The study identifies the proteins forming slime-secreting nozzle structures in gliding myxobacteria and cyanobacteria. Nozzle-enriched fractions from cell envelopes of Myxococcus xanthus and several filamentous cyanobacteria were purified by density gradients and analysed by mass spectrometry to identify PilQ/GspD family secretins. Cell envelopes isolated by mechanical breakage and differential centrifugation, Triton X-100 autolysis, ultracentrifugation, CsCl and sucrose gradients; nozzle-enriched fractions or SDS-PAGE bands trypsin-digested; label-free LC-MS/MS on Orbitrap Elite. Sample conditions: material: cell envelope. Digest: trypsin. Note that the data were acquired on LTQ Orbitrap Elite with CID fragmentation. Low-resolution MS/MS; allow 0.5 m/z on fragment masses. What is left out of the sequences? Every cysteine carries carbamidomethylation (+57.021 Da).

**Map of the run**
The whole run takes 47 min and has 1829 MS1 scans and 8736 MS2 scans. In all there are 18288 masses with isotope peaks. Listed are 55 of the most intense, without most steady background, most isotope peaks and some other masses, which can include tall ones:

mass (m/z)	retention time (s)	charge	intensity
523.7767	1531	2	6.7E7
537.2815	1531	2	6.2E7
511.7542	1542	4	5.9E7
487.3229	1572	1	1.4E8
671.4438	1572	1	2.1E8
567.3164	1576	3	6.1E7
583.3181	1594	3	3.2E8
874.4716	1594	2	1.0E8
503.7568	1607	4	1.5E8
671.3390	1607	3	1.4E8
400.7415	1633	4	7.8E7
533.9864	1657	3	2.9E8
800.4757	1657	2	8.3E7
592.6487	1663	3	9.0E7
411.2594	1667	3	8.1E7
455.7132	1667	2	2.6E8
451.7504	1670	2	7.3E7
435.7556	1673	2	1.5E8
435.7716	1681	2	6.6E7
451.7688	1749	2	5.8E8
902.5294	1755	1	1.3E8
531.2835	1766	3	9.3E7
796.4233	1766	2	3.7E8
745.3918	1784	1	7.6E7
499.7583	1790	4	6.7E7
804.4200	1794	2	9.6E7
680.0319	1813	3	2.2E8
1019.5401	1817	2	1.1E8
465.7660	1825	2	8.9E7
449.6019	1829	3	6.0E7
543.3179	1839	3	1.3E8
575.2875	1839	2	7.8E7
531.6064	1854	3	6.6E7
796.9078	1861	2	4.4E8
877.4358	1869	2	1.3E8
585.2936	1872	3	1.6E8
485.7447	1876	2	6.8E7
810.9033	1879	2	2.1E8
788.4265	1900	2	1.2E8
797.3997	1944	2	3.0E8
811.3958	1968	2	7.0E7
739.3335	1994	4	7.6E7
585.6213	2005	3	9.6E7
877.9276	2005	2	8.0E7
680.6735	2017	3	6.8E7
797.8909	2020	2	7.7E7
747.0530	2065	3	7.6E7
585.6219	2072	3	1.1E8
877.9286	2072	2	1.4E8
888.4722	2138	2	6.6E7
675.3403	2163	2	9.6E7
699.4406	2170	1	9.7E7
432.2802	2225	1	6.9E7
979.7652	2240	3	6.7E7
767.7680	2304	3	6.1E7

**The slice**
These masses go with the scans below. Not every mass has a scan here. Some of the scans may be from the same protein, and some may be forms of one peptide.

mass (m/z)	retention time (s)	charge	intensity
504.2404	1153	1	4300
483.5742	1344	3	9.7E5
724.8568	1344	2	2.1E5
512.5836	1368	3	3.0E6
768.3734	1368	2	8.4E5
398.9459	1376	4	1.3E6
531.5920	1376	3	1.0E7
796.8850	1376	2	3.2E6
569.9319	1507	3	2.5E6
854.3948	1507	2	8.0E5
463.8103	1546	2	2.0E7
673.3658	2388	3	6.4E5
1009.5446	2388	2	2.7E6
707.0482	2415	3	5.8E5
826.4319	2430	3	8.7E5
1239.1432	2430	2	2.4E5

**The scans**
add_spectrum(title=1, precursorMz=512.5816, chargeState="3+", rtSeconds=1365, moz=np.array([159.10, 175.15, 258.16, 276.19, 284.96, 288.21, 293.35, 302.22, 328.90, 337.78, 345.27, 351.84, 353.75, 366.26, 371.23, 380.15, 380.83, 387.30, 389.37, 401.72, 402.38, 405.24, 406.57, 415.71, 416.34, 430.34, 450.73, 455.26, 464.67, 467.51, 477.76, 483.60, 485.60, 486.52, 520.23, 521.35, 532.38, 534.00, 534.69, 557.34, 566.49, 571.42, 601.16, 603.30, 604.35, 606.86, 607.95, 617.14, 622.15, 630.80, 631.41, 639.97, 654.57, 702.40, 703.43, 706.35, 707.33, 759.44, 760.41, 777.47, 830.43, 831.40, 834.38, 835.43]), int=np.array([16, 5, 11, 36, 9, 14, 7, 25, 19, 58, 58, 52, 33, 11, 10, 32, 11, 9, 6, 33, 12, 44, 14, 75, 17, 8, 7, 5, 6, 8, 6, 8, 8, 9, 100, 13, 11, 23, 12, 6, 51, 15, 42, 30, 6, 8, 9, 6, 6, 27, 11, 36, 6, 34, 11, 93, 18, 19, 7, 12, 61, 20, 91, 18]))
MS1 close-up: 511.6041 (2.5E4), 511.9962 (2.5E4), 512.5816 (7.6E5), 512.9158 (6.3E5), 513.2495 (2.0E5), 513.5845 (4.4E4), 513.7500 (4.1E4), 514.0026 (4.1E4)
Peak identities:
175.15	y1+ +R
276.19	y2+ +T
405.24	y3+ +E
520.23	y4+ +D
706.35	y5+ +W
353.75	y5++
777.47	y6+ +A
389.37	y6++
834.38	y7+ +G
467.51	y8++ +V
571.42	y10++ +HA
639.97	y11++ +H
464.67	y12+++ +L
258.16	b3+ +SGL
532.38	b5+ +HH
603.30	b6+ +A
302.22	b6++
702.40	b7+ +V
351.84	b7++
759.44	b8+ +G
380.15	b8++
830.43	b9+ +A
415.71	b9++
566.49	b11++ +WD
371.23	b8-H2O++
557.34	b11-H2O++
630.80	b12++ or y11-H2O++
159.10	W immonium
521.35	y4+ 13C
604.35	b6+ 13C
703.43	b7+ 13C
707.33	y5+ 13C
831.40	b9+ 13C
835.43	y7+ 13C
Proposed sequence: SGLHHAVGAWDETR (confidence 0.99)
Source protein: Lipoprotein (MXAN_2710, Q1D8U6, Myxococcus xanthus)

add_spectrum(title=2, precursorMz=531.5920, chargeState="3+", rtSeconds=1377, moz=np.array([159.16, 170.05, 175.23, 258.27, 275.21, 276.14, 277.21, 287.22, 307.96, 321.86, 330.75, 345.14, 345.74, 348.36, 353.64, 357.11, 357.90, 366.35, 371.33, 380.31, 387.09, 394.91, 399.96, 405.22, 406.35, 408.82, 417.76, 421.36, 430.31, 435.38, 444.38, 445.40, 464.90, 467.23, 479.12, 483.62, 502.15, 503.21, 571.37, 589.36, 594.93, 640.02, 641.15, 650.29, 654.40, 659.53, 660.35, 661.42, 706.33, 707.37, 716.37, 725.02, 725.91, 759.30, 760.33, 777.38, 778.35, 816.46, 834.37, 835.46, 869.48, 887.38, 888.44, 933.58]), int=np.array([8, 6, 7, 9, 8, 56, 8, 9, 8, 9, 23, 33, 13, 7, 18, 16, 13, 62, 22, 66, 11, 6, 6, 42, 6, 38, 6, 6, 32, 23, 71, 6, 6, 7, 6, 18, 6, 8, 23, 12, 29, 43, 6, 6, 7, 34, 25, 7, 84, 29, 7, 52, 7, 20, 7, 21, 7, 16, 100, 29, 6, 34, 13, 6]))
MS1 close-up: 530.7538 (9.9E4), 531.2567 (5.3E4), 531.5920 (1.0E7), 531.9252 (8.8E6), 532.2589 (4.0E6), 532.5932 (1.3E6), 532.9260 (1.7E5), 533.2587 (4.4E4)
Against scan 1, this peptide measures about 57.03 Da heavier. Shared peaks include scan 1's y2+, y3+, y5+, y5++, y6+, y7+, y8++ and y11++. Shifted by that mass, divided by the ion's charge: scan 1's b5+ to 589.36 (b6+ here), b6++ to 330.75 (b7++ here), b7++ to 380.31 (b8++ here), b8+ to 816.46 (b9+ here), b8++ to 408.82 (b9++ here).
Peak identities:
175.23	y1+ +R
276.14	y2+ +T
405.22	y3+ +E
706.33	y5+ +WD
353.64	y5++
777.38	y6+ +A
834.37	y7+ +G
417.76	y7++
933.58	y8+ +V
467.23	y8++
640.02	y11++ +HHA
725.02	y13++ +GL
483.62	y13+++
589.36	b6+
330.75	b7++ +A
380.31	b8++ +V
816.46	b9+ +G
408.82	b9++
887.38	b10+ +A
444.38	b10++
594.93	b12++ +WD
659.53	b13++ +E
321.86	b7-H2O++
371.33	b8-H2O++
869.48	b10-H2O+
435.38	b10-H2O++
650.29	b13-H2O++
287.22	a4+
571.37	y10++ or b6-H2O+
759.30	b8+ or y6-H2O+
159.16	W immonium
406.35	y3+ 13C
707.37	y5+ 13C
778.35	y6+ 13C
835.46	y7+ 13C
888.44	b10+ 13C
Proposed sequence: GSGLHHAVGAWDETR (confidence 0.99)
Source protein: Lipoprotein (MXAN_2710, Q1D8U6, Myxococcus xanthus)

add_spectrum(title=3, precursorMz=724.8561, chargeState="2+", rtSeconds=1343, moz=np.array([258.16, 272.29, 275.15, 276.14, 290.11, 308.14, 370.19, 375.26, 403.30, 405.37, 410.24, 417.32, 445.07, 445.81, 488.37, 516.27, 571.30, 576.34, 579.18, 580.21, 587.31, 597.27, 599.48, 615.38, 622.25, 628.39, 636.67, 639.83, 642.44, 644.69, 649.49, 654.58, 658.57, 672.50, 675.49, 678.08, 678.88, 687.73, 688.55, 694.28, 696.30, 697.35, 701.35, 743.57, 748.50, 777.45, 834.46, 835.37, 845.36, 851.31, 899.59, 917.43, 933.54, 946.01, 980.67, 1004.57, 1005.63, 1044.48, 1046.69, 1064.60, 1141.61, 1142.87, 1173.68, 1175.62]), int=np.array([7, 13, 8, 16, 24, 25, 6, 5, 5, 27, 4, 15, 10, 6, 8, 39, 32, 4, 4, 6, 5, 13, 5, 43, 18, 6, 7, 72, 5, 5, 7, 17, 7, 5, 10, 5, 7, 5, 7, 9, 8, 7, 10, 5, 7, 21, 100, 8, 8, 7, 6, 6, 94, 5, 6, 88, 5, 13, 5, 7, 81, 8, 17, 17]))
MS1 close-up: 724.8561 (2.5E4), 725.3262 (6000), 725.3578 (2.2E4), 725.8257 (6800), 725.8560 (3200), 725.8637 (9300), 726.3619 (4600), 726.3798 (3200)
Against scan 1, the neutral mass is about 87.03 Da lighter. Recurring here: that scan's y2+, y3+, y6+, y7+, y10++ and y11++. Moved by the same mass: scan 1's b5+ to 445.07 (b4+ here), b6+ to 516.27 (b5+ here), b7+ to 615.38 (b6+ here), b8+ to 672.50 (b7+ here), b9+ to 743.57 (b8+ here).
Peak identities:
276.14	y2+ +TR
405.37	y3+ +E
777.45	y6+ +AWD
834.46	y7+ +G
933.54	y8+ +V
1004.57	y9+ +A
1141.61	y10+ +H
571.30	y10++
639.83	y11++ +H
308.14	b3+ +GLH
445.07	b4+ +H
516.27	b5+ +A
615.38	b6+ +V
672.50	b7+ +G
743.57	b8+ +A
1044.48	b10+ +WD
1173.68	b11+ +E
258.16	y2-H2O+
290.11	b3-H2O+
597.27	b6-H2O+
654.58	b7-H2O+
417.32	a4+
488.37	a5+
835.37	y7+ 13C
1005.63	y9+ 13C
Proposed sequence: GLHHAVGAWDETR (confidence 0.99)
Source protein: Lipoprotein (MXAN_2710, Q1D8U6, Myxococcus xanthus)

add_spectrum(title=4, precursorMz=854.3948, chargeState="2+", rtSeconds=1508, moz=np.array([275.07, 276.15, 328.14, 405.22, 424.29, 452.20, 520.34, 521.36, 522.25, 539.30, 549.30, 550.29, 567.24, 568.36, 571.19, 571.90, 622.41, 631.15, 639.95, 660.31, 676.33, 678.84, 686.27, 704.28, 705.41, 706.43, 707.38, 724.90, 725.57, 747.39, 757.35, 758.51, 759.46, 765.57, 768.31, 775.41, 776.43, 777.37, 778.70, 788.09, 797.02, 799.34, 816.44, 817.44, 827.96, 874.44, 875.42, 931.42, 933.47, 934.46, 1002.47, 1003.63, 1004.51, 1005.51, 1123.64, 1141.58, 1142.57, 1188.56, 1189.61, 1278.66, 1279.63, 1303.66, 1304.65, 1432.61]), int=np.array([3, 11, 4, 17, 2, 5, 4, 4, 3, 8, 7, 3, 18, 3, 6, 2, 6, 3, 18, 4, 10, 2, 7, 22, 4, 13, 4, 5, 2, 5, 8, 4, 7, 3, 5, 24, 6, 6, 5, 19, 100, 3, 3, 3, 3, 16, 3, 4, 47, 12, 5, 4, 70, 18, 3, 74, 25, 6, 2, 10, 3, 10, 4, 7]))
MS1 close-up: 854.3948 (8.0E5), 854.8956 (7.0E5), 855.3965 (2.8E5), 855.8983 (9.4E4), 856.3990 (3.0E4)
Against scan 2, the neutral mass is about 115.02 Da heavier. Shared peaks include that scan's y2+, y3+, y5+, y6+, y8+, y11++ and y13++. Shifted by that mass: scan 2's b6+ to 704.28 (b7+ here), b9+ to 931.42 (b10+ here), b10+ to 1002.47 (b11+ here).
Peak identities:
276.15	y2+ +TR
405.22	y3+ +E
520.34	y4+ +D
706.43	y5+ +W
777.37	y6+ +A
933.47	y8+ +VG
1004.51	y9+ +A
1141.58	y10+ +H
1278.66	y11+ +H
639.95	y11++
724.90	y13++ +GL
797.02	y15++ +GS
567.24	b6+
704.28	b7+ +H
775.41	b8+ +A
874.44	b9+ +V
931.42	b10+ +G
1002.47	b11+ +A
1188.56	b12+ +W
1303.66	b13+ +D
1432.61	b14+ +E
816.44	y7-H2O+
1123.64	y10-H2O+
788.09	y15-H2O++
549.30	b6-H2O+
686.27	b7-H2O+
757.35	b8-H2O+
539.30	a6+
676.33	a7+
747.39	a8+
568.36	b6+ 13C
705.41	b7+ 13C
707.38	y5+ 13C
758.51	b8-H2O+ 13C
776.43	b8+ 13C
875.42	b9+ 13C
934.46	y8+ 13C
1005.51	y9+ 13C
1142.57	y10+ 13C
1189.61	b12+ 13C
1279.63	y11+ 13C
1304.65	b13+ 13C
Proposed sequence: DGSGLHHAVGAWDETR (confidence 0.99)
Source protein: Lipoprotein (MXAN_2710, Q1D8U6, Myxococcus xanthus)

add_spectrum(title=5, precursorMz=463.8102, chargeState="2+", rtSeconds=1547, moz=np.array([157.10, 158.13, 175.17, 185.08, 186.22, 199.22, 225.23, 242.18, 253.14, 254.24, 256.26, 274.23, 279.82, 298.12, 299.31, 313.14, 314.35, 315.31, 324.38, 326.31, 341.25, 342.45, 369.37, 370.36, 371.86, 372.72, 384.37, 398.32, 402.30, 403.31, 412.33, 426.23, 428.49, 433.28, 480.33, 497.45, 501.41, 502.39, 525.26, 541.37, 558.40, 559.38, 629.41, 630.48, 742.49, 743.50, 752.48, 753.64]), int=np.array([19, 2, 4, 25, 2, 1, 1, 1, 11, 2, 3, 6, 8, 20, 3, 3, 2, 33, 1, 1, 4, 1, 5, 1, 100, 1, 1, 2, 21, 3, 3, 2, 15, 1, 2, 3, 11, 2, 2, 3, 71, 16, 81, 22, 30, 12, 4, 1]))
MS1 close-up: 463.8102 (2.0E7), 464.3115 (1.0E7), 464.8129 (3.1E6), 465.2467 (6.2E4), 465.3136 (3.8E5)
Peak identities:
175.17	y1+ +R
274.23	y2+ +V
402.30	y3+ +K
501.41	y4+ +V
558.40	y5+ +G
279.82	y5++
629.41	y6+ +A
315.31	y6++
742.49	y7+ +I
371.86	y7++
428.49	y8++ +L
185.08	b2+ +AL
298.12	b3+ +I
369.37	b4+ +A
426.23	b5+ +G
525.26	b6+ +V
752.48	b8+ +KV
256.26	y2-H2O+
541.37	y5-NH3+
341.25	a4+
497.45	a6+
157.10	y1-H2O+ or a2+
370.36	b4+ 13C
403.31	y3+ 13C
502.39	y4+ 13C
559.38	y5+ 13C
630.48	y6+ 13C
743.50	y7+ 13C
753.64	b8+ 13C
Proposed sequence: ALIAGVKVR (confidence 0.99)
Source protein: Lipoprotein (MXAN_2710, Q1D8U6, Myxococcus xanthus)

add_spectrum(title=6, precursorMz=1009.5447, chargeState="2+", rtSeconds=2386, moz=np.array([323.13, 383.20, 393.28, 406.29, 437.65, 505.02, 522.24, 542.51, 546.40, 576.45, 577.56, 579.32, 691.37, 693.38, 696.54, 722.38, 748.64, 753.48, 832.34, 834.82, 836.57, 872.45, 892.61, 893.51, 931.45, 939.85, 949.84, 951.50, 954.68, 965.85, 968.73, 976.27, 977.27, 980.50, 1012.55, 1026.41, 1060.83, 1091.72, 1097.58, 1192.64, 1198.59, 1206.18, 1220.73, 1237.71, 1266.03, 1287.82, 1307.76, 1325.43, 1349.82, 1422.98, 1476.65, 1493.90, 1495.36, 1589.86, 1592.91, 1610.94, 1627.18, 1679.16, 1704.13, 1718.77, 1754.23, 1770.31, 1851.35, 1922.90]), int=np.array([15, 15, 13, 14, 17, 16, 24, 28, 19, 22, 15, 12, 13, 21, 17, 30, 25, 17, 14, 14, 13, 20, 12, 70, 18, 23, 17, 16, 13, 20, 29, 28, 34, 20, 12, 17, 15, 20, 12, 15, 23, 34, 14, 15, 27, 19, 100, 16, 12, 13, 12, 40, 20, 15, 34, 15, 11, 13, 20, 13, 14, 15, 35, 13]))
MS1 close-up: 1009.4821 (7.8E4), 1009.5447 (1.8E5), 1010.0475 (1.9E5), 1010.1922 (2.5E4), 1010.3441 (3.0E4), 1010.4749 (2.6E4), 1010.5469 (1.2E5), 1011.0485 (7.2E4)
Peak identities:
522.24	y4+
722.38	y6+ +AE
836.57	y7+ +N
893.51	y8+ +G
1091.72	y10+ +VV
546.40	y10++
1307.76	y12+ +TD
1493.90	y14+ +SV
1592.91	y15+ +V
1026.41	b11+
406.29	y3-NH3+
693.38	b8-H2O+
1349.82	b15-H2O+
Proposed sequence: IGPSAVSVTDVVGNAEVLYK (confidence 0.99)
Source protein: Lipoprotein (MXAN_2710, Q1D8U6, Myxococcus xanthus)

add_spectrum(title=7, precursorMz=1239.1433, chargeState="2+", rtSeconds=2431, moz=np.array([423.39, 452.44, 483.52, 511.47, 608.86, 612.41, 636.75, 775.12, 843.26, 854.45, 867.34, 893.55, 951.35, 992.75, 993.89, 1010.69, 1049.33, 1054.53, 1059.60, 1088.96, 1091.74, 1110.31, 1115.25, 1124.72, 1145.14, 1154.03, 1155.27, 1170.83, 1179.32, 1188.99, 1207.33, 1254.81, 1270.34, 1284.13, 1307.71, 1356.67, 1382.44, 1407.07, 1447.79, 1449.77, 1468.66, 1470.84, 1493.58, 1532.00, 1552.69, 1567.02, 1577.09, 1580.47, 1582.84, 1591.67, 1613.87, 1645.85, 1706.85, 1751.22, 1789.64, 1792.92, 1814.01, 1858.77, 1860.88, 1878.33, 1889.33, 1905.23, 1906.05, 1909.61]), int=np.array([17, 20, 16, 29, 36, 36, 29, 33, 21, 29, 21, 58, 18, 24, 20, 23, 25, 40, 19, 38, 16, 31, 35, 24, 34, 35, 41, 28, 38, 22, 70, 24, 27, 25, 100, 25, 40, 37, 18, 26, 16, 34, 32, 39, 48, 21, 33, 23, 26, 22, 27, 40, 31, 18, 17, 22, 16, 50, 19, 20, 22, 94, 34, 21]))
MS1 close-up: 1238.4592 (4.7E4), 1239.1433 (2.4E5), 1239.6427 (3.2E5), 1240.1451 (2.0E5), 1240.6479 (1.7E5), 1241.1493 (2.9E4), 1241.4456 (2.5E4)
Against scan 6, this peptide measures about 459.20 Da heavier. Recurring here: that scan's y8+, y10+, y12+ and y14+.
Peak identities:
423.39	y3+ +LYK
893.55	y8+
992.75	y9+ +V
1091.74	y10+ +V
1307.71	y12+ +TD
1407.07	y13+ +V
1493.58	y14+ +S
1751.22	y17+ +SAV
1905.23	y19+ +GP
1088.96	y22++ +GTI
1188.99	y24++ +EA
1170.83	b13+
612.41	b7-H2O+
1567.02	b17-H2O+
1613.87	a18+
867.34	b10-H2O+ or y17-H2O++
1906.05	y19+ 13C
Proposed sequence: TEAGTIGPSAVSVTDVVGNAEVLYK (confidence 0.99)
Source protein: Lipoprotein (MXAN_2710, Q1D8U6, Myxococcus xanthus)

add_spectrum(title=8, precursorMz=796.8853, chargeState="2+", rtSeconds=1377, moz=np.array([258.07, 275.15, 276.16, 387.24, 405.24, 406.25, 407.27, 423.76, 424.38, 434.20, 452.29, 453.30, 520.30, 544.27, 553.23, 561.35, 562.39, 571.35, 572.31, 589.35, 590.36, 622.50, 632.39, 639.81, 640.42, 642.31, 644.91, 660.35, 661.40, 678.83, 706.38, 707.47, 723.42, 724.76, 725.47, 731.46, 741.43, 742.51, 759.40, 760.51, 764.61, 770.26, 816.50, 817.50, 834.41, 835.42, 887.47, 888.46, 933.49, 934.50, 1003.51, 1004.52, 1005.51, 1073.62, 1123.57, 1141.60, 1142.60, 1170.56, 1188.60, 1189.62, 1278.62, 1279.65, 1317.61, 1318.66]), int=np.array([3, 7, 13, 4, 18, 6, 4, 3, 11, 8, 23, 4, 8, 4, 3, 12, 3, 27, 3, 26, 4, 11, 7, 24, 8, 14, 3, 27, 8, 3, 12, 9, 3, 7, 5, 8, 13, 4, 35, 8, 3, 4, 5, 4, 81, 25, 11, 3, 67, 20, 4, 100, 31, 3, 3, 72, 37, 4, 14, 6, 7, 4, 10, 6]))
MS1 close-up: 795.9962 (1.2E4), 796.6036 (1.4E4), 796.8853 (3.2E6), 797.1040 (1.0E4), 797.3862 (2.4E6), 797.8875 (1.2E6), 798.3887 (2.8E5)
Same neutral mass as scan 2, in a different charge state and at about the same time. The peaks in common include that scan's b9+, b10+, y2+, y3+, y5+, y7+, y8+ and y11++.
Peak identities:
276.16	y2+ +TR
405.24	y3+ +E
520.30	y4+ +D
706.38	y5+ +W
834.41	y7+ +GA
933.49	y8+ +V
1004.52	y9+ +A
1141.60	y10+ +H
1278.62	y11+ +H
639.81	y11++
452.29	b5+
589.35	b6+ +H
660.35	b7+ +A
759.40	b8+ +V
816.50	b9+ +G
887.47	b10+ +A
1073.62	b11+ +W
1188.60	b12+ +D
1317.61	b13+ +E
387.24	y3-H2O+
1123.57	y10-H2O+
434.20	b5-H2O+
571.35	b6-H2O+
642.31	b7-H2O+
741.43	b8-H2O+
1170.56	b12-H2O+
424.38	a5+
561.35	a6+
632.39	a7+
731.46	a8+
406.25	y3+ 13C
453.30	b5+ 13C
590.36	b6+ 13C
661.40	b7+ 13C
742.51	b8-H2O+ 13C
760.51	b8+ 13C
835.42	y7+ 13C
888.46	b10+ 13C
934.50	y8+ 13C
1005.51	y9+ 13C
1142.60	y10+ 13C
1189.62	b12+ 13C
1279.65	y11+ 13C
1318.66	b13+ 13C
Proposed sequence: GSGLHHAVGAWDETR (confidence 0.99)
Source protein: Lipoprotein (MXAN_2710, Q1D8U6, Myxococcus xanthus)

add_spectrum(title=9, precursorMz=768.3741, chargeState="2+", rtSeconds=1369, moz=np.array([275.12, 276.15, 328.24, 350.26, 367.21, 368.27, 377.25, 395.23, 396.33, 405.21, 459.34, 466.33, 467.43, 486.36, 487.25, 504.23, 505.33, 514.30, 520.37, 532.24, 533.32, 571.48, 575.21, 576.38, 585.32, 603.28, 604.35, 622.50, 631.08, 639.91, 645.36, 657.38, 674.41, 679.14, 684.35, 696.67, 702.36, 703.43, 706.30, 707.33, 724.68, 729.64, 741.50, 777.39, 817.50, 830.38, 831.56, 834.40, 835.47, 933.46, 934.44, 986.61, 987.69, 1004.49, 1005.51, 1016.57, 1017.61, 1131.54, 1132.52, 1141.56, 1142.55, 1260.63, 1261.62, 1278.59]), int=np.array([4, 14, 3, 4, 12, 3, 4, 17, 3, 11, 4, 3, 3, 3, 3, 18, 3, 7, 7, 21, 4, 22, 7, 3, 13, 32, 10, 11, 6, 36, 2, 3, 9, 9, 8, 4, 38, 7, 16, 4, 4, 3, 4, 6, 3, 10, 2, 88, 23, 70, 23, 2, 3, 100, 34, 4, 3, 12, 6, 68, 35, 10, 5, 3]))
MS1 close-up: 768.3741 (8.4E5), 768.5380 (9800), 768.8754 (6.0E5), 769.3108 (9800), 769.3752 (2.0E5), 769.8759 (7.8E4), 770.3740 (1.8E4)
The same neutral mass as scan 1, in a different charge state and at about the same time. The peaks in common include that scan's y3+, y4+, y5+, y6+, y7+, y8++, y10++ and y11++.
Peak identities:
276.15	y2+ +TR
405.21	y3+ +E
520.37	y4+ +D
706.30	y5+ +W
777.39	y6+ +A
834.40	y7+ +G
933.46	y8+ +V
467.43	y8++
1004.49	y9+ +A
1141.56	y10+ +H
571.48	y10++
1278.59	y11+ +H
639.91	y11++
395.23	b4+
532.24	b5+ +H
603.28	b6+ +A
702.36	b7+ +V
830.38	b9+ +GA
1016.57	b10+ +W
1131.54	b11+ +D
986.61	y9-H2O+
377.25	b4-H2O+
514.30	b5-H2O+
585.32	b6-H2O+
684.35	b7-H2O+
741.50	b8-H2O+
367.21	a4+
504.23	a5+
575.21	a6+
674.41	a7+
1260.63	b12+ or y11-H2O+
396.33	b4+ 13C
533.32	b5+ 13C
604.35	b6+ 13C
703.43	b7+ 13C
707.33	y5+ 13C
831.56	b9+ 13C
835.47	y7+ 13C
934.44	y8+ 13C
1005.51	y9+ 13C
1017.61	b10+ 13C
1132.52	b11+ 13C
1142.55	y10+ 13C
Proposed sequence: SGLHHAVGAWDETR (confidence 0.99)
Source protein: Lipoprotein (MXAN_2710, Q1D8U6, Myxococcus xanthus)

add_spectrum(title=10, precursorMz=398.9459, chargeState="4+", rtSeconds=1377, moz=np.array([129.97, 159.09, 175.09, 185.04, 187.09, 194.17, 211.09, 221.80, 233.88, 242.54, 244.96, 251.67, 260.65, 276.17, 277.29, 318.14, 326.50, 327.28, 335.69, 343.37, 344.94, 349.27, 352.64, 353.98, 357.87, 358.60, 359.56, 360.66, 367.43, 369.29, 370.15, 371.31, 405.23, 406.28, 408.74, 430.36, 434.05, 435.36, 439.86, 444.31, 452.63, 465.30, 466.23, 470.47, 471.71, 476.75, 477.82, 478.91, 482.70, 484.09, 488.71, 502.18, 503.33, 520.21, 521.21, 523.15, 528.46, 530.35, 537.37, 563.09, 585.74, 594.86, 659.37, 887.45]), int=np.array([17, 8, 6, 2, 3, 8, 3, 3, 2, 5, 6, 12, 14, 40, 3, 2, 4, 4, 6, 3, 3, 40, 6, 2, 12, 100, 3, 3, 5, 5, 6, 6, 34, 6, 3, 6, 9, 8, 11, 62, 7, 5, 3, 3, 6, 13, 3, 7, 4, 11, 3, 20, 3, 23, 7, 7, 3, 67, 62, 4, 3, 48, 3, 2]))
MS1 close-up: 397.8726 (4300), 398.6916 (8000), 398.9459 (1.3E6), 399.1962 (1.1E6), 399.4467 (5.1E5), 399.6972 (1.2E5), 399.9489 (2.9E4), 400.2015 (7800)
The same neutral mass as scan 2, at another charge and at about the same time. Shared peaks include scan 2's b10+, b10++, b12++, b13++, y1+, y2+ and y3+.
Peak identities:
175.09	y1+ +R
276.17	y2+ +T
405.23	y3+ +E
520.21	y4+ +D
260.65	y4++
887.45	b10+
444.31	b10++
537.37	b11++ +W
358.60	b11+++
594.86	b12++ +D
659.37	b13++ +E
439.86	b13+++
502.18	y4-H2O+
434.05	b13-H2O+++ or b5-H2O+
159.09	W immonium
406.28	y3+ 13C
503.33	y4-H2O+ 13C
521.21	y4+ 13C
Proposed sequence: GSGLHHAVGAWDETR (confidence 0.99)
Source protein: Lipoprotein (MXAN_2710, Q1D8U6, Myxococcus xanthus)

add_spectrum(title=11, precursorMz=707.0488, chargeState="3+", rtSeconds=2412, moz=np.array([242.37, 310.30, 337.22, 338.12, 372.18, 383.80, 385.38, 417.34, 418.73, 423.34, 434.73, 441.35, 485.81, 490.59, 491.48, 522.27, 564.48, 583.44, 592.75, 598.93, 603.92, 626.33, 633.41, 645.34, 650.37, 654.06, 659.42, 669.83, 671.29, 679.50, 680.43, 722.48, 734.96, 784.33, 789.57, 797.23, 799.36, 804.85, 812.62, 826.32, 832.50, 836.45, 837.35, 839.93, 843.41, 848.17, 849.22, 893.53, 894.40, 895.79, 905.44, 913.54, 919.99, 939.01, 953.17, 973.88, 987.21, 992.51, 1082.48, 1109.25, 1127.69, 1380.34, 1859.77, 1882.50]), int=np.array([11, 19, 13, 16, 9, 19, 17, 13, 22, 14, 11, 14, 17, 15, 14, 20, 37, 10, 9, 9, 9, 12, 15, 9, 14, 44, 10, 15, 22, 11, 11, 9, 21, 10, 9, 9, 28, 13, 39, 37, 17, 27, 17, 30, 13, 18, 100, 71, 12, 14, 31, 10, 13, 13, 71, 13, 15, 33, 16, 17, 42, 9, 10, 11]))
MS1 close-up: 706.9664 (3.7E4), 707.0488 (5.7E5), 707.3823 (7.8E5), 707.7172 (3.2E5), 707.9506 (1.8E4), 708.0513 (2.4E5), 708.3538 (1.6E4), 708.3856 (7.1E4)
Against scan 6, the neutral mass is about 101.05 Da heavier. The peaks in common include scan 6's y4+, y6+, y7+ and y8+. Moved by the same mass: that scan's b11+ to 1127.69 (b12+ here).
Peak identities:
310.30	y2+ +YK
423.34	y3+ +L
522.27	y4+ +V
722.48	y6+ +AE
836.45	y7+ +N
418.73	y7++
893.53	y8+ +G
992.51	y9+ +V
603.92	y11++ +DV
654.06	y12++ +T
797.23	y15++ +VSV
832.50	y16++ +A
953.17	y19++ +GPS
626.33	b7+
812.62	b9+ +SV
913.54	b10+ +T
1127.69	b12+ +DV
564.48	b12++
734.96	b16++
799.36	b17++ +E
849.22	b18++ +V
905.44	b19++ +L
987.21	b20++ +Y
645.34	y12-H2O++
839.93	b18-H2O++
633.41	y5-H2O+ or b14-H2O++
837.35	y7+ 13C
894.40	y8+ 13C
Proposed sequence: TIGPSAVSVTDVVGNAEVLYK (confidence 0.99)
Source protein: Lipoprotein (MXAN_2710, Q1D8U6, Myxococcus xanthus)

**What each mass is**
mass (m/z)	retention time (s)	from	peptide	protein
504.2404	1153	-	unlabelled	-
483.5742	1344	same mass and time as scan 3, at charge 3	GLHHAVGAWDETR	Lipoprotein (Q1D8U6)
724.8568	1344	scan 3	GLHHAVGAWDETR	Lipoprotein (Q1D8U6)
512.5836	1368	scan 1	SGLHHAVGAWDETR	Lipoprotein (Q1D8U6)
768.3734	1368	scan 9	SGLHHAVGAWDETR	Lipoprotein (Q1D8U6)
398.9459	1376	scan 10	GSGLHHAVGAWDETR	Lipoprotein (Q1D8U6)
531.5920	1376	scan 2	GSGLHHAVGAWDETR	Lipoprotein (Q1D8U6)
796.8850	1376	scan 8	GSGLHHAVGAWDETR	Lipoprotein (Q1D8U6)
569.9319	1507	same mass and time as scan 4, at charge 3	DGSGLHHAVGAWDETR	Lipoprotein (Q1D8U6)
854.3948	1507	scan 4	DGSGLHHAVGAWDETR	Lipoprotein (Q1D8U6)
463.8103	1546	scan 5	ALIAGVKVR	Lipoprotein (Q1D8U6)
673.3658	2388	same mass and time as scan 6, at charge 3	IGPSAVSVTDVVGNAEVLYK	Lipoprotein (Q1D8U6)
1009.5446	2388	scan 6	IGPSAVSVTDVVGNAEVLYK	Lipoprotein (Q1D8U6)
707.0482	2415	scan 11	TIGPSAVSVTDVVGNAEVLYK	Lipoprotein (Q1D8U6)
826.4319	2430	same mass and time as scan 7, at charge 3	TEAGTIGPSAVSVTDVVGNAEVLYK	Lipoprotein (Q1D8U6)
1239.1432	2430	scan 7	TEAGTIGPSAVSVTDVVGNAEVLYK	Lipoprotein (Q1D8U6)

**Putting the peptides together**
- Scans 1, 2, 3, 4, 5, 6, 7, 8, 9, 10 and 11: 8 peptides of Lipoprotein (MXAN_2710, Q1D8U6, Myxococcus xanthus). These scans cover residues 164-188 and 210-234 of its 531 residues.